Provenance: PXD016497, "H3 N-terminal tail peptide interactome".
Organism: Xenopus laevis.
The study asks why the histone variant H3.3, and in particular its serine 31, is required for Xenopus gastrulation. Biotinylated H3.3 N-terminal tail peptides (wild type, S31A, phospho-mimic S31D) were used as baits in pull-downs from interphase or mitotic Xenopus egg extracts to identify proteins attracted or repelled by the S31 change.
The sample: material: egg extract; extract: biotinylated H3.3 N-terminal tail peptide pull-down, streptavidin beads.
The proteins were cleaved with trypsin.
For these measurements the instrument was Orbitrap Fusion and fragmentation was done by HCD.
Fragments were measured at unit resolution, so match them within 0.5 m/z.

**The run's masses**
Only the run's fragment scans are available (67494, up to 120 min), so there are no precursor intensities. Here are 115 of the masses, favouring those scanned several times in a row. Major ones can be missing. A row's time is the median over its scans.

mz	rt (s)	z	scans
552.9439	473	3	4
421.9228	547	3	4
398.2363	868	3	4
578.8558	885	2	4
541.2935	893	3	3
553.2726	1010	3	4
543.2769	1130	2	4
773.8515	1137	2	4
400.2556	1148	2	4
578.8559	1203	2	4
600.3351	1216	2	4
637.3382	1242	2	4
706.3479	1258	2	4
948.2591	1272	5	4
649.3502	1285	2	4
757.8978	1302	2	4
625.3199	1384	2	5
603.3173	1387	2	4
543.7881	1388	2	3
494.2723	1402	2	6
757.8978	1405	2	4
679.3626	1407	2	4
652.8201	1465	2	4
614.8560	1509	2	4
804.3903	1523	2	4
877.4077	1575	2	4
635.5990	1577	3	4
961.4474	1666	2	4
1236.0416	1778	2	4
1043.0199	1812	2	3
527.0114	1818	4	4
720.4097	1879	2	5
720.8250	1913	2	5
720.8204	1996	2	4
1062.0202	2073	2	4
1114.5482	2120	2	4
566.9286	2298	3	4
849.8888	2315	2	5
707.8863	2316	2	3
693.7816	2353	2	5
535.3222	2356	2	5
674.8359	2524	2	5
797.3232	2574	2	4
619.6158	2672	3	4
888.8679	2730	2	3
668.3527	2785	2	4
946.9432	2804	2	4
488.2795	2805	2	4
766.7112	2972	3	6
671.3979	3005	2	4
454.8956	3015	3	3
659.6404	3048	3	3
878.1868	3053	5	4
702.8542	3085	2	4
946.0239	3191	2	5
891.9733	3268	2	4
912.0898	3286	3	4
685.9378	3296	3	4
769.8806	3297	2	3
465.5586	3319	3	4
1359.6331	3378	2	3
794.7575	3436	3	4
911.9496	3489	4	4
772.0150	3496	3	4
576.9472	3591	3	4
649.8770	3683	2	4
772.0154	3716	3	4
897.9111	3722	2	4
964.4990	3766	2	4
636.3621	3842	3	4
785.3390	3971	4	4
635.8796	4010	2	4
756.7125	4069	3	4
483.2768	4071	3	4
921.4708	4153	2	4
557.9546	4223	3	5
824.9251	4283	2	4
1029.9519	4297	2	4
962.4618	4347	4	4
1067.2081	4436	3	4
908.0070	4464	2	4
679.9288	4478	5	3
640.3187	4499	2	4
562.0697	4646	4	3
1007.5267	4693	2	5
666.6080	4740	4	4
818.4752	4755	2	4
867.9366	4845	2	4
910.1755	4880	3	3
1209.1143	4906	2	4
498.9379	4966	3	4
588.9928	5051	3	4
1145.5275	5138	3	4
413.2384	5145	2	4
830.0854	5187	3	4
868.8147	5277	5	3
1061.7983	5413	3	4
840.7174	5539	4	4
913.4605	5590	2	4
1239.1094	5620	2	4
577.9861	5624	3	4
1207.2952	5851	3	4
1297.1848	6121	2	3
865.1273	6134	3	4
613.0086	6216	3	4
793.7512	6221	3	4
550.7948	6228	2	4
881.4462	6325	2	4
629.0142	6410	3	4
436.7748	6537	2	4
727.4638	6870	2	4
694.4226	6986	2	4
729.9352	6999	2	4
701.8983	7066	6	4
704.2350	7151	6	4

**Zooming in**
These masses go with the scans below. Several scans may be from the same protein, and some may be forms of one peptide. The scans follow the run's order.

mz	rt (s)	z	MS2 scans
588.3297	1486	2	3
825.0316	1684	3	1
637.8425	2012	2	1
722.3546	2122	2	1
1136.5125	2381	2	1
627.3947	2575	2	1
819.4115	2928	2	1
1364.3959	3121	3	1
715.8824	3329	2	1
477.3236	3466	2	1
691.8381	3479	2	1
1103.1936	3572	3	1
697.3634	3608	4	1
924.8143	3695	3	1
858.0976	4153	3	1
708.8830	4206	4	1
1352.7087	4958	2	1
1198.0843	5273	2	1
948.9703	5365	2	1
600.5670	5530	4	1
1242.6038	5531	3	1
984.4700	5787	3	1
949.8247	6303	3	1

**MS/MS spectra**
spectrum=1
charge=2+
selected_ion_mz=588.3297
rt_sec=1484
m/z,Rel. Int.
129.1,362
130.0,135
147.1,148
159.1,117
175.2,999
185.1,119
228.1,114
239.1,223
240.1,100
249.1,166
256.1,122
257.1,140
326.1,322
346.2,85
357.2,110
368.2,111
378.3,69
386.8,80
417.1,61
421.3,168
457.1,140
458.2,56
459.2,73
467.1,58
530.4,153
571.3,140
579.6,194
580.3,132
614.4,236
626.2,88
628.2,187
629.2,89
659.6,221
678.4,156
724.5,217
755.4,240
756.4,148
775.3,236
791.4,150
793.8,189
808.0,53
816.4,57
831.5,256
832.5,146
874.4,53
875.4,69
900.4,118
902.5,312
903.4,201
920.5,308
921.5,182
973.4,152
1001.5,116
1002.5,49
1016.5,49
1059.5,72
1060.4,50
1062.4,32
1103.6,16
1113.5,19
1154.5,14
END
Sequence: VRELQEFVR
Chance of being right: 0.98
Marked peaks: y1 175.2, a2 228.1, b2-NH3 239.1, y2-NH3 257.1, a3 357.2, b3-NH3 368.2, b6²⁺ 378.3, y3 421.3, parent-H2O²⁺ 579.6, y5 678.4, b6 755.4, b6 isotope 756.4, y6 791.4, a7 874.4, b7 902.5, y7 920.5, y7 isotope 921.5, b8 1001.5, b8 isotope 1002.5, y8-NH3 1059.5, y8-NH3 isotope 1060.4

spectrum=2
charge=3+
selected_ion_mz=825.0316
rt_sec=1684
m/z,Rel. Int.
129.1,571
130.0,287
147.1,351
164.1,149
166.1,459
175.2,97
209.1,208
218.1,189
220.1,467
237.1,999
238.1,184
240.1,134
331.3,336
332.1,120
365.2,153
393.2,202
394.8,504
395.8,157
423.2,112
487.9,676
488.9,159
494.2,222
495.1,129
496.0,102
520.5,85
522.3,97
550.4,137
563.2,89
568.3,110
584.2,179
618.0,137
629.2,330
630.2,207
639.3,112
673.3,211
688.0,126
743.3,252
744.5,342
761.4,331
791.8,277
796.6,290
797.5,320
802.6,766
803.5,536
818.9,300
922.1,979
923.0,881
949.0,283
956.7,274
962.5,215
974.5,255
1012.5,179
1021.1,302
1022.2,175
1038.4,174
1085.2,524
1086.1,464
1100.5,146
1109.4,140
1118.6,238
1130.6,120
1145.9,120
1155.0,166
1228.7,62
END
Sequence: unknown

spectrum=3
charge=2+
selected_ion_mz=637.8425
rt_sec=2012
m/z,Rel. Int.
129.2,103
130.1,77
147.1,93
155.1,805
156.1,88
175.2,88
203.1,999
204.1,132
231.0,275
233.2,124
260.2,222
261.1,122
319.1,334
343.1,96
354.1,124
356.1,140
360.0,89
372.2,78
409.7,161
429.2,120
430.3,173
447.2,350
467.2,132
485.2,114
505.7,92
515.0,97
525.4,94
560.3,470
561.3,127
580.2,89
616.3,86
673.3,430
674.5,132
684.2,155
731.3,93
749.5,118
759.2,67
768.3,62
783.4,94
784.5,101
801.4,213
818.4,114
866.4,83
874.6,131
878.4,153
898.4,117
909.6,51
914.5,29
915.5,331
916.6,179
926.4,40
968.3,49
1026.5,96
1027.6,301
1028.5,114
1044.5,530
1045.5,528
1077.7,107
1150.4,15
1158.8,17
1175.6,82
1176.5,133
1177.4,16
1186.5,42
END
Sequence: VMENQLLQTAK
Chance of being right: 0.99
Marked peaks: y1 147.1, a2 203.1, b2 231.0, y3 319.1, b3 360.0, y4-H2O 429.2, y4-NH3 430.3, y4 447.2, y5 560.3, y5 isotope 561.3, y6 673.3, y6 isotope 674.5, y7-H2O 783.4, y7 801.4, y8-NH3 898.4, y8 915.5, y8 isotope 916.6, y9-H2O 1026.5, y9 1044.5, y10 1175.6

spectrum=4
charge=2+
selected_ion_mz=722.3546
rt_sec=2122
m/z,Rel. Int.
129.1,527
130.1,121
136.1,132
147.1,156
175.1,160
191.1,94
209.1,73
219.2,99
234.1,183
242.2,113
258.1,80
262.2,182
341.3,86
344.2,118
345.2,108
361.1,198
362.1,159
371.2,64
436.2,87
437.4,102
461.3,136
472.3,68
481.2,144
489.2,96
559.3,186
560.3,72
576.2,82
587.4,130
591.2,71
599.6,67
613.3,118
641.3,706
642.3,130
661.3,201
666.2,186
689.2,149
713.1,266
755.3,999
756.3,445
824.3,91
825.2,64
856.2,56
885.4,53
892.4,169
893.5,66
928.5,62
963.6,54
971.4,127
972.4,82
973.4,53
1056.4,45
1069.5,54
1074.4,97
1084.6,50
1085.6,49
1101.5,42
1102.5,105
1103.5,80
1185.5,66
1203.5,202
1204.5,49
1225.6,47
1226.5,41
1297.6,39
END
Sequence: AFFDAHPVPSAER
Chance of being right: 0.80
Other contenders: AFFDAHPAPSVER, probability 0.15
Marked peaks (first sequence): y1 175.1, a2 191.1, b2 219.2, b4 481.2, y5 559.3, y5 isotope 560.3, y11²⁺ 613.3, y6-NH3 641.3, y6-NH3 isotope 642.3, a6 661.3, b6 689.2, y7 755.3, y7 isotope 756.3, b8 885.4, y8 892.4, y8 isotope 893.5, y9 963.6, b10 1069.5, y11 1225.6, y11 isotope 1226.5

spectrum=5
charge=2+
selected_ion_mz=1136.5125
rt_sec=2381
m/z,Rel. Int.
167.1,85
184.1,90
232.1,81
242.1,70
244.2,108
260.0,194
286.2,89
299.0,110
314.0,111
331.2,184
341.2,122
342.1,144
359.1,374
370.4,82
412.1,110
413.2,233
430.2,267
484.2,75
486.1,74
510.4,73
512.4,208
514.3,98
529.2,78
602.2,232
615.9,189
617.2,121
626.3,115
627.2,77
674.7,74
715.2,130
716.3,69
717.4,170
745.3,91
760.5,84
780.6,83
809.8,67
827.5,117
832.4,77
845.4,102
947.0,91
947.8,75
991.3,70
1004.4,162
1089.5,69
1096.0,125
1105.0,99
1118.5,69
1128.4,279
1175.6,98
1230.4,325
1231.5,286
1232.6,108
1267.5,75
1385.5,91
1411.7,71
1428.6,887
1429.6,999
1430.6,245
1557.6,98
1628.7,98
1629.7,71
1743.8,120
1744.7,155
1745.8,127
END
Sequence: QMVAVDAEPTPETADDAQNNR
Chance of being right: 0.99
Marked peaks: a2 232.1, b2-H2O 242.1, b2 260.0, a3 331.2, b3-H2O 341.2, b3-NH3 342.1, b3 359.1, b4-H2O 412.1, b4-NH3 413.2, b4 430.2, b5-NH3 512.4, y4-NH3 514.3, b5 529.2, y5 602.2, y11²⁺ 615.9, b6-H2O 626.3, b7 715.2, b7 isotope 716.3, y6 717.4, y7 832.4, y9 1004.4, y11 1230.4, y11 isotope 1231.5, y13-NH3 1411.7, y13 1428.6, y14 1557.6, y15 1628.7, y15 isotope 1629.7, y16 1743.8, y16 isotope 1744.7

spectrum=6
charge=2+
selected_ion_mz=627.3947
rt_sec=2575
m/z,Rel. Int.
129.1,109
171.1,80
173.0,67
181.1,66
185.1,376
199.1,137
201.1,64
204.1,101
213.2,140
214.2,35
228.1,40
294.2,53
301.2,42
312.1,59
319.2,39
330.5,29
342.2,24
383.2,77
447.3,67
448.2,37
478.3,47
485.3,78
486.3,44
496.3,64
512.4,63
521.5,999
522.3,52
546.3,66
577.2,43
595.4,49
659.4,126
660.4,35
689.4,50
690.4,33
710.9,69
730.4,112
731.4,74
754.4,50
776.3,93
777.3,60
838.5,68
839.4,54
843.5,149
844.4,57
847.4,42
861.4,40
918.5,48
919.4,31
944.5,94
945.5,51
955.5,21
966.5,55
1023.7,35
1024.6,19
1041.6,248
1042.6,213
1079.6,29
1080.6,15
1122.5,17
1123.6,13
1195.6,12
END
Sequence: VIPTLALVKDGK
Chance of being right: 0.99
Marked peaks: y1-H2O 129.1, a2 185.1, y2 204.1, b2 213.2, y3 319.2, a4 383.2, y4 447.3, a5 496.3, y10²⁺ 521.5, y5 546.3, b6 595.4, y6 659.4, y6 isotope 660.4, y7 730.4, y8 843.5, y8 isotope 844.4, b9-NH3 918.5, b9-NH3 isotope 919.4, y9 944.5, y9 isotope 945.5, y10-H2O 1023.7, y10 1041.6

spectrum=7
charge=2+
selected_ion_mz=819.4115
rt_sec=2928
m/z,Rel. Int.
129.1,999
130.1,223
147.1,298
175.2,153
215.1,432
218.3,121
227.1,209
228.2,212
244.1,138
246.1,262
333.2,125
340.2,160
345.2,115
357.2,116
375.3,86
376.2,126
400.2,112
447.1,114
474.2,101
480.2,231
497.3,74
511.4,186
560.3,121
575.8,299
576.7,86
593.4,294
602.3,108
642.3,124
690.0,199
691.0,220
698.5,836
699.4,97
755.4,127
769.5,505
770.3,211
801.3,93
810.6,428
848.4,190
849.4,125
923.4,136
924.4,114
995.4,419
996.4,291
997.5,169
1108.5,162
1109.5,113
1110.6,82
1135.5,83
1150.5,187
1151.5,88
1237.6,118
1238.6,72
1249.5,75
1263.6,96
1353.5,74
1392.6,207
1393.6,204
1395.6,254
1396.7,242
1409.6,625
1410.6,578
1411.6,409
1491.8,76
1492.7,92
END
Sequence: EIPSEREFFQEVK
Chance of being right: 0.99
Marked peaks: y1-H2O 129.1, y1 147.1, a2 215.1, y2-H2O 228.2, y2 246.1, b3 340.2, y3 375.3, y11²⁺ 698.5, parent-H2O²⁺ 810.6, b9 1135.5, b10 1263.6, b11 1392.6, b11 isotope 1393.6, y11 1395.6, y11 isotope 1396.7

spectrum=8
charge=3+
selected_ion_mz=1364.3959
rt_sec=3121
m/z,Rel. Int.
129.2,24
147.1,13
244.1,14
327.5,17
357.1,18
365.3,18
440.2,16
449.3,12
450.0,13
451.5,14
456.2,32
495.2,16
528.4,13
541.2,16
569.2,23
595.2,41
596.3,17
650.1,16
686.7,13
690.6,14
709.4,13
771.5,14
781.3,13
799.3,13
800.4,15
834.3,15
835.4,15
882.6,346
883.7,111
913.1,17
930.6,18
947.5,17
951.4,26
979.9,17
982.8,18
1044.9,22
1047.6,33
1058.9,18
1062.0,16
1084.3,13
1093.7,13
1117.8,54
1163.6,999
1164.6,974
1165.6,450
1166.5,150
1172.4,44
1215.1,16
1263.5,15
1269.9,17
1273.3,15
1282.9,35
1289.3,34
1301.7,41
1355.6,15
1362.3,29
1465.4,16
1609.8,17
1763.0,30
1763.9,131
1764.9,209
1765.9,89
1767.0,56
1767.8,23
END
Sequence: TDVQPIPEITKGRISEIM[+15.9949]TAAGPPPVPDIPAVPVTPENK
Chance of being right: 0.60
Other contenders: none of these, probability 0.40
Marked peaks: y1-H2O 129.2, b16²⁺ 882.6, b22²⁺ 1163.6, b16 1764.9, b16 isotope 1765.9

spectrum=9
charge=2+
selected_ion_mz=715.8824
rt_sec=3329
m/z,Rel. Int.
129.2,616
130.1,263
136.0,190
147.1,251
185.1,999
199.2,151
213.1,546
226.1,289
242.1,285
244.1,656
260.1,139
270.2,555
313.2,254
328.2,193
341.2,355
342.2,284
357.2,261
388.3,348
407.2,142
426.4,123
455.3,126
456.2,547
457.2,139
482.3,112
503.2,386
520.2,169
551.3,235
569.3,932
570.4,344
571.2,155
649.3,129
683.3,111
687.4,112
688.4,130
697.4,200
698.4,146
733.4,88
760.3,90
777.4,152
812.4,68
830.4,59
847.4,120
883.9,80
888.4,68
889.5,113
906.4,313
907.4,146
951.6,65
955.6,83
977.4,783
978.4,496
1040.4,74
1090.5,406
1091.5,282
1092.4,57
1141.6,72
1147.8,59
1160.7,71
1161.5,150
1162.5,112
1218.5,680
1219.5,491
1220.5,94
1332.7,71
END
Sequence: VLGAIAEQELMEK
Chance of being right: 0.99
Marked peaks: y1-H2O 129.2, y1 147.1, a2 185.1, b2 213.1, a3 242.1, b3 270.2, a4 313.2, b4 341.2, y3 407.2, a5 426.4, y4-NH3 503.2, y4 520.2, y5 649.3, y6-NH3 760.3, y6 777.4, y7-H2O 888.4, y7 906.4, y7 isotope 907.4, y8 977.4, y8 isotope 978.4, y9 1090.5, y9 isotope 1091.5, y10 1161.5, y10 isotope 1162.5, y11 1218.5, y11 isotope 1219.5

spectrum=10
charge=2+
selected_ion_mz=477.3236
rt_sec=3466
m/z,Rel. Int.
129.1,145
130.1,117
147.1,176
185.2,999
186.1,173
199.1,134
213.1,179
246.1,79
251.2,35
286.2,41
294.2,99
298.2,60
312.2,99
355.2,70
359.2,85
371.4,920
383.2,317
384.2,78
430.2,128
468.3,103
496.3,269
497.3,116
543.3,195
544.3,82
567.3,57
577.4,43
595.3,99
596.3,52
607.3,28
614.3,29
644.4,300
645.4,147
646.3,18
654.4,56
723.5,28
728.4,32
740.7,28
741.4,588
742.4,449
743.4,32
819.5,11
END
Relative to scan 6, the neutral mass is about 300.14 Da lighter. Shared peaks include that scan's b2 and b6. Moved by the same mass: that scan's y4 to 147.1 (y1 here), y5 to 246.1 (y2 here), y6 to 359.2 (y3 here), y7 to 430.2 (y4 here), y8 to 543.3 (y5 here).
Sequence: VIPTLALVK
Chance of being right: 0.99
Marked peaks: y1-H2O 129.1, y1 147.1, a2 185.2, b2 213.1, y2 246.1, y3 359.2, y7²⁺ 371.4, y4 430.2, parent-H2O²⁺ 468.3, a5 496.3, y5 543.3, y5 isotope 544.3, a6 567.3, b6-H2O 577.4, b6 595.3, b6 isotope 596.3, y6 644.4, y6 isotope 645.4, y7-H2O 723.5, y7 741.4

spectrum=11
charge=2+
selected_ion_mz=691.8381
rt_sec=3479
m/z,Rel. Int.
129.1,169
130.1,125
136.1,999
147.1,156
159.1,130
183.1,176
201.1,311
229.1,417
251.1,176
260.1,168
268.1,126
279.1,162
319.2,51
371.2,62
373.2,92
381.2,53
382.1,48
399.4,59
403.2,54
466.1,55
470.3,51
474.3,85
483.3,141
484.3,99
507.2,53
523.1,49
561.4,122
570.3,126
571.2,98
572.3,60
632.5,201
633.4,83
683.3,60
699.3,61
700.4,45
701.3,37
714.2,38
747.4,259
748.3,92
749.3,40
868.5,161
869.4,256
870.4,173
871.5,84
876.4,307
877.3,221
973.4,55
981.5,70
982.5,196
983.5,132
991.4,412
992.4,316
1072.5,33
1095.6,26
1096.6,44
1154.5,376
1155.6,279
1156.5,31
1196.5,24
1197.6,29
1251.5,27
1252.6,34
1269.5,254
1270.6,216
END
Sequence: LDYDEDASTLLK
Chance of being right: 0.99
Marked peaks: y1-H2O 129.1, immonium Y 136.1, y1 147.1, a2 201.1, b2 229.1, y2 260.1, y3 373.2, y4 474.3, b4 507.2, y5 561.4, y6 632.5, y6 isotope 633.4, y7 747.4, y7 isotope 748.3, y8 876.4, y8 isotope 877.3, y9-H2O 973.4, y9 991.4, y9 isotope 992.4, y10 1154.5, y10 isotope 1155.6, y11-H2O 1251.5, y11-NH3 1252.6, y11 1269.5, y11 isotope 1270.6

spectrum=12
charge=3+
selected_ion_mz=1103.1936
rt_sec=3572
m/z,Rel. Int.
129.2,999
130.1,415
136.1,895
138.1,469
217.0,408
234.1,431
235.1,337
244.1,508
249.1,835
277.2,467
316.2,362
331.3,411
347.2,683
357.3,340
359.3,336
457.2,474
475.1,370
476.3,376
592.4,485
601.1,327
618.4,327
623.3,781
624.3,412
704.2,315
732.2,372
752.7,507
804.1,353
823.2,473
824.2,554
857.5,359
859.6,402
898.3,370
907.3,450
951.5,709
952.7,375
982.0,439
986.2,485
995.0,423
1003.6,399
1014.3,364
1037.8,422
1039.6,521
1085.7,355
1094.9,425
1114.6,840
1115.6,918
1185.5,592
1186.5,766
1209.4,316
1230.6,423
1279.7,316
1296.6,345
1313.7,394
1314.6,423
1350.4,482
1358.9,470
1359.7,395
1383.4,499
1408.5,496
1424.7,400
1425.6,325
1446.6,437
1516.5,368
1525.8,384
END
Sequence: YLSEVASGDSKQETVANSQQAYQEAFEISK
Chance of being right: 0.99
Marked peaks: immonium Y 136.1, y2 234.1, a2 249.1, b2 277.2, y3 347.2, y4 476.3, y5 623.3, y5 isotope 624.3, y15²⁺ 857.5, y16²⁺ 907.3, y8 951.5, y8 isotope 952.7, y9 1114.6, y10 1185.5, y23²⁺ 1279.7, y11 1313.7, y25²⁺ 1358.9, y26²⁺ 1408.5, y28²⁺ 1516.5

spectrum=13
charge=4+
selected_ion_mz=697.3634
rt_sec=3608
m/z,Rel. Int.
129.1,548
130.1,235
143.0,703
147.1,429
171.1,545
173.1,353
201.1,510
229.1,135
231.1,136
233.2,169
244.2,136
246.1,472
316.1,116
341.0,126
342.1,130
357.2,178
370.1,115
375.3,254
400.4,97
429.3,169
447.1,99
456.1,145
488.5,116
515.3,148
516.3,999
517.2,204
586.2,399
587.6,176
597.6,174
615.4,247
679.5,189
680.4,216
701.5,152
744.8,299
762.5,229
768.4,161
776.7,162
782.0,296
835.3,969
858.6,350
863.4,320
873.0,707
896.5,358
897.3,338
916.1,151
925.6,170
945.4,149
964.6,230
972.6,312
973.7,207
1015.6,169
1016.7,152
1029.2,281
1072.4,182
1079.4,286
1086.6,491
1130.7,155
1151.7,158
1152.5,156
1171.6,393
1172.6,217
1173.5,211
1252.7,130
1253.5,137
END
Sequence: VALSNMNLIDRKPYPEDENLVEVK
Chance of being right: 0.99
Marked peaks: y1-H2O 129.1, y1 147.1, b2 171.1, y2-NH3 229.1, y2 246.1, y3-H2O 357.2, y3 375.3, y10²⁺ 586.2, y6 701.5, y21³⁺ 835.3, y14²⁺ 858.6, y22³⁺ 873.0, y23³⁺ 896.5, y15²⁺ 916.1, y8 945.4, y16²⁺ 972.6, y17²⁺ 1029.2, y19²⁺ 1151.7, y10 1171.6, y10 isotope 1172.6

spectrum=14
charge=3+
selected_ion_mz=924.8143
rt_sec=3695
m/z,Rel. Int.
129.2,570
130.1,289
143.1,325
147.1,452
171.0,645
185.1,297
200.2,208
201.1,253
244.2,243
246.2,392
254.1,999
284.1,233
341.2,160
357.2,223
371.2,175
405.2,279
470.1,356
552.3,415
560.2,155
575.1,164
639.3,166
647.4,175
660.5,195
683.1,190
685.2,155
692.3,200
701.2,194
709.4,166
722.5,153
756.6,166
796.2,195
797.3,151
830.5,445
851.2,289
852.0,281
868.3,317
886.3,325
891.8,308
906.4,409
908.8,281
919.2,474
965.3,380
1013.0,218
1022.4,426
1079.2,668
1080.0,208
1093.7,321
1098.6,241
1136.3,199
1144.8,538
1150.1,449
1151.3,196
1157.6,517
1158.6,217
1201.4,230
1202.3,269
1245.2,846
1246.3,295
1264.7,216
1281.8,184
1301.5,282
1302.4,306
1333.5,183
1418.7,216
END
Sequence: VALSNMNLIDRKPYPDDENLVEVK
Chance of being right: 0.99
Marked peaks: y1-H2O 129.2, a2 143.1, y1 147.1, b2 171.0, y2 246.2, b3 284.1, b4 371.2, y12²⁺ 709.4, y7 830.5, y22³⁺ 868.3, y23³⁺ 891.8, parent-H2O³⁺ 919.2, y16²⁺ 965.3, y17²⁺ 1022.4, y18²⁺ 1079.2, b19²⁺ 1093.7, y19²⁺ 1144.8, b20²⁺ 1150.1, y10 1157.6, y10 isotope 1158.6, y21²⁺ 1245.2, y22²⁺ 1301.5

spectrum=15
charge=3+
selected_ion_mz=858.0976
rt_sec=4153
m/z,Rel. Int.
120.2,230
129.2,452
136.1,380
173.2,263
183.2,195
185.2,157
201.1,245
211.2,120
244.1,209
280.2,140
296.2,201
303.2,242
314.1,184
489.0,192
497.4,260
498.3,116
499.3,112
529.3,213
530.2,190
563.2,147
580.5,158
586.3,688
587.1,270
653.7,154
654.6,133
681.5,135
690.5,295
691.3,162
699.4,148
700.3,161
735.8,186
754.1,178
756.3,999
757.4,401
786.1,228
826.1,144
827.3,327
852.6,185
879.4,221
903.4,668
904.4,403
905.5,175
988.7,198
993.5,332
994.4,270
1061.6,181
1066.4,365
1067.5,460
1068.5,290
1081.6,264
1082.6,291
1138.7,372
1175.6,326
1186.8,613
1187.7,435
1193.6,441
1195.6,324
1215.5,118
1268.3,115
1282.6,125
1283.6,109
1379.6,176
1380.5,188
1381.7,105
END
Sequence: EAPLSSRPAGLNPSEYFGLGPEQR
Chance of being right: 0.99
Marked peaks: immonium F 120.2, immonium Y 136.1, b2 201.1, b3-H2O 280.2, y2 303.2, y4 529.3, y5 586.3, y5 isotope 587.1, y12²⁺ 690.5, y6 699.4, b15²⁺ 754.1, y7 756.3, y7 isotope 757.4, y8 903.4, y8 isotope 904.4, b11-H2O 1061.6, y9 1066.4, y20²⁺ 1081.6, b12-H2O 1175.6, y22²⁺ 1186.8, b12 1193.6, y10 1195.6, y11 1282.6, y11 isotope 1283.6, y12 1379.6, y12 isotope 1380.5

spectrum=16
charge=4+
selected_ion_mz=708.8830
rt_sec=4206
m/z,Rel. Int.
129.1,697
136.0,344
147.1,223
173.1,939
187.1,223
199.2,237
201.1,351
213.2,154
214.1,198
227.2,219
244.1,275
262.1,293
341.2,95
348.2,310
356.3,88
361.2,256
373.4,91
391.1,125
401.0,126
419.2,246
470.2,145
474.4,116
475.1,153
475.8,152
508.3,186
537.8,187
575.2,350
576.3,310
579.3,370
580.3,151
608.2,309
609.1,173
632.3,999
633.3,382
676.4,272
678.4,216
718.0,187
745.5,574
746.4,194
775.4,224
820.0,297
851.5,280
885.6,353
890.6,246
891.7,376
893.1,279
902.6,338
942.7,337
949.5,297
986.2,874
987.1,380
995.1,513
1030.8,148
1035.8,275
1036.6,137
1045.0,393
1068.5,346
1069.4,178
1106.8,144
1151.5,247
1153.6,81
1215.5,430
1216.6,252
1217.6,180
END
Sequence: KVLSFSLSEDVRPQDTVSVIGGVAGGSK
Chance of being right: 0.99
Marked peaks: y1-H2O 129.1, y1 147.1, b3 341.2, y4 348.2, y9²⁺ 373.4, y5 419.2, y7 or b5 575.2, y8 632.3, y8 isotope 633.3, y9 745.5, y9 isotope 746.4, b7 775.4, b15²⁺ 851.5, b16-H2O²⁺ 893.1, b17-H2O²⁺ 942.7, y20²⁺ 986.2, b18²⁺ 995.1, y12 1030.8, b19²⁺ 1045.0

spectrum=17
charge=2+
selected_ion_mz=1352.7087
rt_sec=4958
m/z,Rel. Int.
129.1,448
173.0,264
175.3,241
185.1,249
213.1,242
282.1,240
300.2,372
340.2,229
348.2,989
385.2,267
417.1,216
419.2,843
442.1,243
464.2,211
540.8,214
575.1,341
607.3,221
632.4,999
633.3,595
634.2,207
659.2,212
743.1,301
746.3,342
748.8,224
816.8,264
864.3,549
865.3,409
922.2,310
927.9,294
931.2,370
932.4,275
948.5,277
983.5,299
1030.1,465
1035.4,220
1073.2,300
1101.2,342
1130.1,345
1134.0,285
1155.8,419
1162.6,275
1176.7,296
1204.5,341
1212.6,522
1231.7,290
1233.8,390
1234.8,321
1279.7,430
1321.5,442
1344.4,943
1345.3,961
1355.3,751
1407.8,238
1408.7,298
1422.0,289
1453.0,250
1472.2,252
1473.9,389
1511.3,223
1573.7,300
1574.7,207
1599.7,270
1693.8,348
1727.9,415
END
Relative to scan 16, the neutral mass is about 128.10 Da lighter. Recurring here: that scan's y4, y5 and y8. Moved by the same mass: that scan's b3 to 213.1 (b2 here).
Sequence: VLSFSLSEDVRPQDTVSVIGGVAGGSK
Chance of being right: 0.90
Marked peaks: y1-H2O 129.1, a2 185.1, b2 213.1, b3-H2O 282.1, b3 300.2, y4 348.2, y5 419.2, y7 575.1, y8 632.4, y18²⁺ 864.3, b17²⁺ or y11 931.2, b11 1233.8, b11 isotope 1234.8, b26²⁺ 1279.7, b14 1573.7, b14 isotope 1574.7

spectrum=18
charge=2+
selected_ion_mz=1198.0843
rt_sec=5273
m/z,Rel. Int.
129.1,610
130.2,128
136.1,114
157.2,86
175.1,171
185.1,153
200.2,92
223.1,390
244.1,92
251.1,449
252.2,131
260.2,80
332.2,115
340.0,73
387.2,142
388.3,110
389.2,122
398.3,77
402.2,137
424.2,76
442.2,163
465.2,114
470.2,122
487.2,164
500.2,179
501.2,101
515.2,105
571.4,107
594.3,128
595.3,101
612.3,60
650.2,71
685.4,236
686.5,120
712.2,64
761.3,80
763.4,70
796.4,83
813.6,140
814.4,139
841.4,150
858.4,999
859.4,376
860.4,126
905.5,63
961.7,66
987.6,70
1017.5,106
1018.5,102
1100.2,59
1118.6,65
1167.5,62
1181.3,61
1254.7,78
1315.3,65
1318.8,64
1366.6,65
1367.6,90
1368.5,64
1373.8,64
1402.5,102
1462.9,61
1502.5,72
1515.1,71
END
Sequence: LGCAGIINYSGNLMEPPFQNQK at M+1
Chance of being right: 0.90
Marked peaks: y1-H2O 129.1, immonium Y 136.1, y3 389.2, b5 402.2, a6 487.2, y4-NH3 500.2, b6 515.2, y6 761.3, y7-NH3 841.4, y7 858.4, y7 isotope 859.4, b9 905.5, y8 987.6, y9 1118.6, y12 1402.5

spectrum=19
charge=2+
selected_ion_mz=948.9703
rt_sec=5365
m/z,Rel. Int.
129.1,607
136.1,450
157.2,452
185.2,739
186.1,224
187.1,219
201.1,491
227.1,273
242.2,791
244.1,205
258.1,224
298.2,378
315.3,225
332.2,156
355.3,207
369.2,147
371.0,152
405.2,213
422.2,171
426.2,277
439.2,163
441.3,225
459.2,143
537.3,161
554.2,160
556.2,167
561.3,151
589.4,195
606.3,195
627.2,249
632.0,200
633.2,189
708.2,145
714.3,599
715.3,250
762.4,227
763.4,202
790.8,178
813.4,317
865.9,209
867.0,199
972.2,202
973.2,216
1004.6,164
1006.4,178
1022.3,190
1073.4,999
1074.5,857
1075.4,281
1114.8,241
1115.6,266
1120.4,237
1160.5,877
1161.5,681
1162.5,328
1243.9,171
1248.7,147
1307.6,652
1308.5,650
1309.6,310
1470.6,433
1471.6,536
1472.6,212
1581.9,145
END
Sequence: ALIQYFSPYVSADMYK at M+1
Chance of being right: 0.99
Marked peaks: y1-H2O 129.1, immonium Y 136.1, a2 157.2, b2 185.2, b3 298.2, b4 426.2, y3 441.3, y9²⁺ 537.3, y4 556.2, a5 561.3, b5 589.4, y5 627.2, y6 714.3, y6 isotope 715.3, y7 813.4, y9 1073.4, y9 isotope 1074.5, y10 1160.5, y10 isotope 1161.5, y11 1307.6, y11 isotope 1308.5, y12 1470.6

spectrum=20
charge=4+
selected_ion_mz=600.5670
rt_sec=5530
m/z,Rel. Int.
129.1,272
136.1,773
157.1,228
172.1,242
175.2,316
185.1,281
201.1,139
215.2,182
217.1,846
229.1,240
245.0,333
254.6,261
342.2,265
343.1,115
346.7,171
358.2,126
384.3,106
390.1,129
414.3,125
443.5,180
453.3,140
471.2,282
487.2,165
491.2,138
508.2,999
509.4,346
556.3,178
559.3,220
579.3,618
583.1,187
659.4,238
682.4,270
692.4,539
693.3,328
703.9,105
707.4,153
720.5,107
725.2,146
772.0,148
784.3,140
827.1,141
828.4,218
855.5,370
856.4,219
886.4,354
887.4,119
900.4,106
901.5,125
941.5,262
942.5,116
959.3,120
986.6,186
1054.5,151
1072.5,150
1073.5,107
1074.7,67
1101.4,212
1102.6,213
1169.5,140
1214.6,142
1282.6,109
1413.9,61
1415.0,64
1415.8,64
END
Sequence: MLDEIKDNLLLDMYLAPHVR
Chance of being right: 0.99
Marked peaks: immonium Y 136.1, y1-H2O 157.1, y1 175.2, a2 217.1, b2 245.0, b3-H2O 342.2, y6²⁺ 346.7, y11³⁺ 443.5, b4-H2O 471.2, y4-NH3 491.2, y4 508.2, y4 isotope 509.4, y5 579.3, y6 692.4, b12²⁺ 707.4, b7-NH3 828.4, y7 855.5, y7 isotope 856.4, b8-H2O 941.5, b8-H2O isotope 942.5, b8 959.3, y8 986.6, b9-H2O or b18-H2O²⁺ 1054.5, b9 1072.5, b9 isotope 1073.5, y9 1101.4, y10 1214.6, b12 1413.9, b12 isotope 1415.0

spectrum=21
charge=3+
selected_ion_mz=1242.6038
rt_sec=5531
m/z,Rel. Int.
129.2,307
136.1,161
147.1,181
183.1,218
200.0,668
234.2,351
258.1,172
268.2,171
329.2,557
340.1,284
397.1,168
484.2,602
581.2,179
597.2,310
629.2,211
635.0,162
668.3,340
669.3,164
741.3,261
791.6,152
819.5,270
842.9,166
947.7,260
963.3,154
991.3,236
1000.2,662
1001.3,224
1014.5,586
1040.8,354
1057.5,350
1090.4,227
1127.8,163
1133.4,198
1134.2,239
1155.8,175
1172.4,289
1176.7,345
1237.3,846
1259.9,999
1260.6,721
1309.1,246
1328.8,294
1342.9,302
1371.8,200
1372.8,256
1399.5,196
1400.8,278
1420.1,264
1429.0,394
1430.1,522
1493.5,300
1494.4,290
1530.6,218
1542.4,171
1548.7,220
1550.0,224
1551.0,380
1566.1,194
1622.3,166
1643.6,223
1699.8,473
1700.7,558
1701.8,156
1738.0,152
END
Sequence: AQELDALENSHPIEVSVGHPSEVDEIFDAISYSK
Chance of being right: 0.99
Marked peaks: y1-H2O 129.2, immonium Y 136.1, y1 147.1, b2-NH3 183.1, b2 200.0, y2 234.2, b3 329.2, y3 397.1, y4 484.2, y5 597.2, y6 668.3, y6 isotope 669.3, b7 741.3, y17²⁺ 947.7, y19²⁺ 1040.8, y29³⁺ 1057.5, y20²⁺ 1090.4, y31³⁺ 1133.4, y10 1172.4, y23²⁺ 1259.9, y25²⁺ 1371.8, y26-NH3²⁺ or y26-H2O²⁺ 1420.1, y26²⁺ 1429.0, y27²⁺ 1493.5, b14-NH3 1530.6, y28²⁺ 1550.0, y15 1699.8, y15 isotope 1700.7, b32-H2O²⁺ 1738.0

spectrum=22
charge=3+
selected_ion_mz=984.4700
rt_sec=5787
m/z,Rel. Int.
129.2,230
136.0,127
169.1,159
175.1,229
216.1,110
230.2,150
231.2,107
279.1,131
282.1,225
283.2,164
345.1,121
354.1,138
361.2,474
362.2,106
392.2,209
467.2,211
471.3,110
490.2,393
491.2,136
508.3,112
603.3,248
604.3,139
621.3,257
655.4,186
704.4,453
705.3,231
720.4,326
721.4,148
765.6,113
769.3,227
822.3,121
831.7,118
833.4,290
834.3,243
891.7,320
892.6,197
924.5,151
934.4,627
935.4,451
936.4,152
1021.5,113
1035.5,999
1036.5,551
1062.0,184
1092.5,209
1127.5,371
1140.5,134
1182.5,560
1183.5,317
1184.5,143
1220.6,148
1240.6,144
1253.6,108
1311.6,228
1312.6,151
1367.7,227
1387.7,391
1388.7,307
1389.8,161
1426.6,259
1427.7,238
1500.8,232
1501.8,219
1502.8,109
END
Sequence: TKDYIVGFTDLGNTDEFTTETLEWR
Chance of being right: 0.99
Marked peaks: immonium Y 136.0, y1 175.1, b2 230.2, b3 345.1, y2 361.2, y2 isotope 362.2, y3 490.2, b4 508.3, y4 603.3, b5 621.3, y5 704.4, y5 isotope 705.3, b6 720.4, b6 isotope 721.4, y6 833.4, b8 924.5, y7 934.4, y7 isotope 935.4, y8 1035.5, y8 isotope 1036.5, b10 1140.5, y9 1182.5, y9 isotope 1183.5, b11 1253.6, y10 1311.6, y10 isotope 1312.6, y11 1426.6, y11 isotope 1427.7

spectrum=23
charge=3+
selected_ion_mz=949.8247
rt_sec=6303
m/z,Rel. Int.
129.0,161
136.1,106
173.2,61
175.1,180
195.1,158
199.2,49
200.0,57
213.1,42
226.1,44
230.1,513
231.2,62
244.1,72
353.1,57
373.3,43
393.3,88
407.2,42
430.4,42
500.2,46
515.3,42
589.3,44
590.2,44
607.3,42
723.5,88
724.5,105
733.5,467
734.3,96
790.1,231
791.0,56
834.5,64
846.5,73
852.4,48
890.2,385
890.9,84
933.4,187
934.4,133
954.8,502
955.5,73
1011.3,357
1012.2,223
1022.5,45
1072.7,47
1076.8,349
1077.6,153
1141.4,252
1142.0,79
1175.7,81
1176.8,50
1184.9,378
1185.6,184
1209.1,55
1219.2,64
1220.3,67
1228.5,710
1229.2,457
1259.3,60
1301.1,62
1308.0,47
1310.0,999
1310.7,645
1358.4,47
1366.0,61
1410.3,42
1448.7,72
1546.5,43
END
Sequence: TQYSSEMLESLLPGIRDLSLQPVDR
Chance of being right: 0.99
Marked peaks: immonium Y 136.1, y1 175.1, y3²⁺ 195.1, b2-NH3 213.1, b2 230.1, b3 393.3, y13-H2O²⁺ 724.5, y13²⁺ 733.5, y14²⁺ 790.1, y15²⁺ 846.5, y16²⁺ 890.2, y17²⁺ 954.8, y18²⁺ 1011.3, y19²⁺ 1076.8, y20²⁺ 1141.4, y21-H2O²⁺ 1175.7, y21²⁺ 1184.9, y22-H2O²⁺ 1219.2, y22²⁺ 1228.5, y23²⁺ 1310.0

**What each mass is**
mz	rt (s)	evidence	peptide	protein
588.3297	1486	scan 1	VRELQEFVR	st13.S
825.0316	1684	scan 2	unlabelled	-
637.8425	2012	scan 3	VMENQLLQTAK	txndc9.L
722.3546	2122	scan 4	AFFDAHPVPSAER (uncertain)	Aminopeptidase (A4IFW8), if the peptide is right
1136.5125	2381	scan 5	QMVAVDAEPTPETADDAQNNR	LOC398822 protein (Q6PAZ7)
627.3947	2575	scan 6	VIPTLALVKDGK	txndc9.L
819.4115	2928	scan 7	EIPSEREFFQEVK	txndc9.L
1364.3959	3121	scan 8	TDVQPIPEITKGRISEIM[+15.9949]TAAGPPPVPDIPAVPVTPENK (uncertain)	LOC398822 protein (Q6PAZ7), if the peptide is right
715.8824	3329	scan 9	VLGAIAEQELMEK	a variant or close relative of Aminopeptidase (A4IFW8)
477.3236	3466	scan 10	VIPTLALVK	txndc9.L
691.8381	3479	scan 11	LDYDEDASTLLK	st13.S
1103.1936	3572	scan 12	YLSEVASGDSKQETVANSQQAYQEAFEISK	ywhab-b
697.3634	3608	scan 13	VALSNMNLIDRKPYPEDENLVEVK	Aminopeptidase (A4IFW8)
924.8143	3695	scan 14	VALSNMNLIDRKPYPDDENLVEVK	a variant or close relative of Aminopeptidase (A4IFW8)
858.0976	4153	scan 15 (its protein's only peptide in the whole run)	EAPLSSRPAGLNPSEYFGLGPEQR	ndufb4.L (rests on one peptide)
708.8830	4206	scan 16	KVLSFSLSEDVRPQDTVSVIGGVAGGSK	Aminopeptidase (A4IFW8)
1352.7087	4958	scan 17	VLSFSLSEDVRPQDTVSVIGGVAGGSK	Aminopeptidase (A4IFW8)
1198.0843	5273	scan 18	LGCAGIINYSGNLMEPPFQNQK at M+1	txndc9.L
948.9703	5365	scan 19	ALIQYFSPYVSADMYK at M+1	csn1
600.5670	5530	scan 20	MLDEIKDNLLLDMYLAPHVR	csn1
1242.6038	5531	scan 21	AQELDALENSHPIEVSVGHPSEVDEIFDAISYSK	Aminopeptidase (A4IFW8)
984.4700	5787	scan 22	TKDYIVGFTDLGNTDEFTTETLEWR	txndc9.L
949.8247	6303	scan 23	TQYSSEMLESLLPGIRDLSLQPVDR	Aminopeptidase (A4IFW8)

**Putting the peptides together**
- Scans 1 and 11: 2 peptides of MGC78939 protein (st13.S, Q6DEC8). These scans cover residues 6-14 and 209-220 of its 379 residues.
- Scans 3, 6, 7, 10, 18 and 22: 6 peptides of Thioredoxin domain-containing protein 9 (txndc9.L, Q7SYR8). These scans cover residues 13-23, 75-87 and 142-200 of its 226 residues.
- Scans 9, 13, 14, 16, 17, 21 and 23: 7 peptides of Aminopeptidase (LOC733291, A4IFW8) or of its close relatives. Scan 4 may belong here too.
- Scans 19 and 20: 2 peptides of COP9 signalosome complex subunit 1 (csn1, Q6NRT5). These scans cover residues 340-359 and 369-384 of its 487 residues.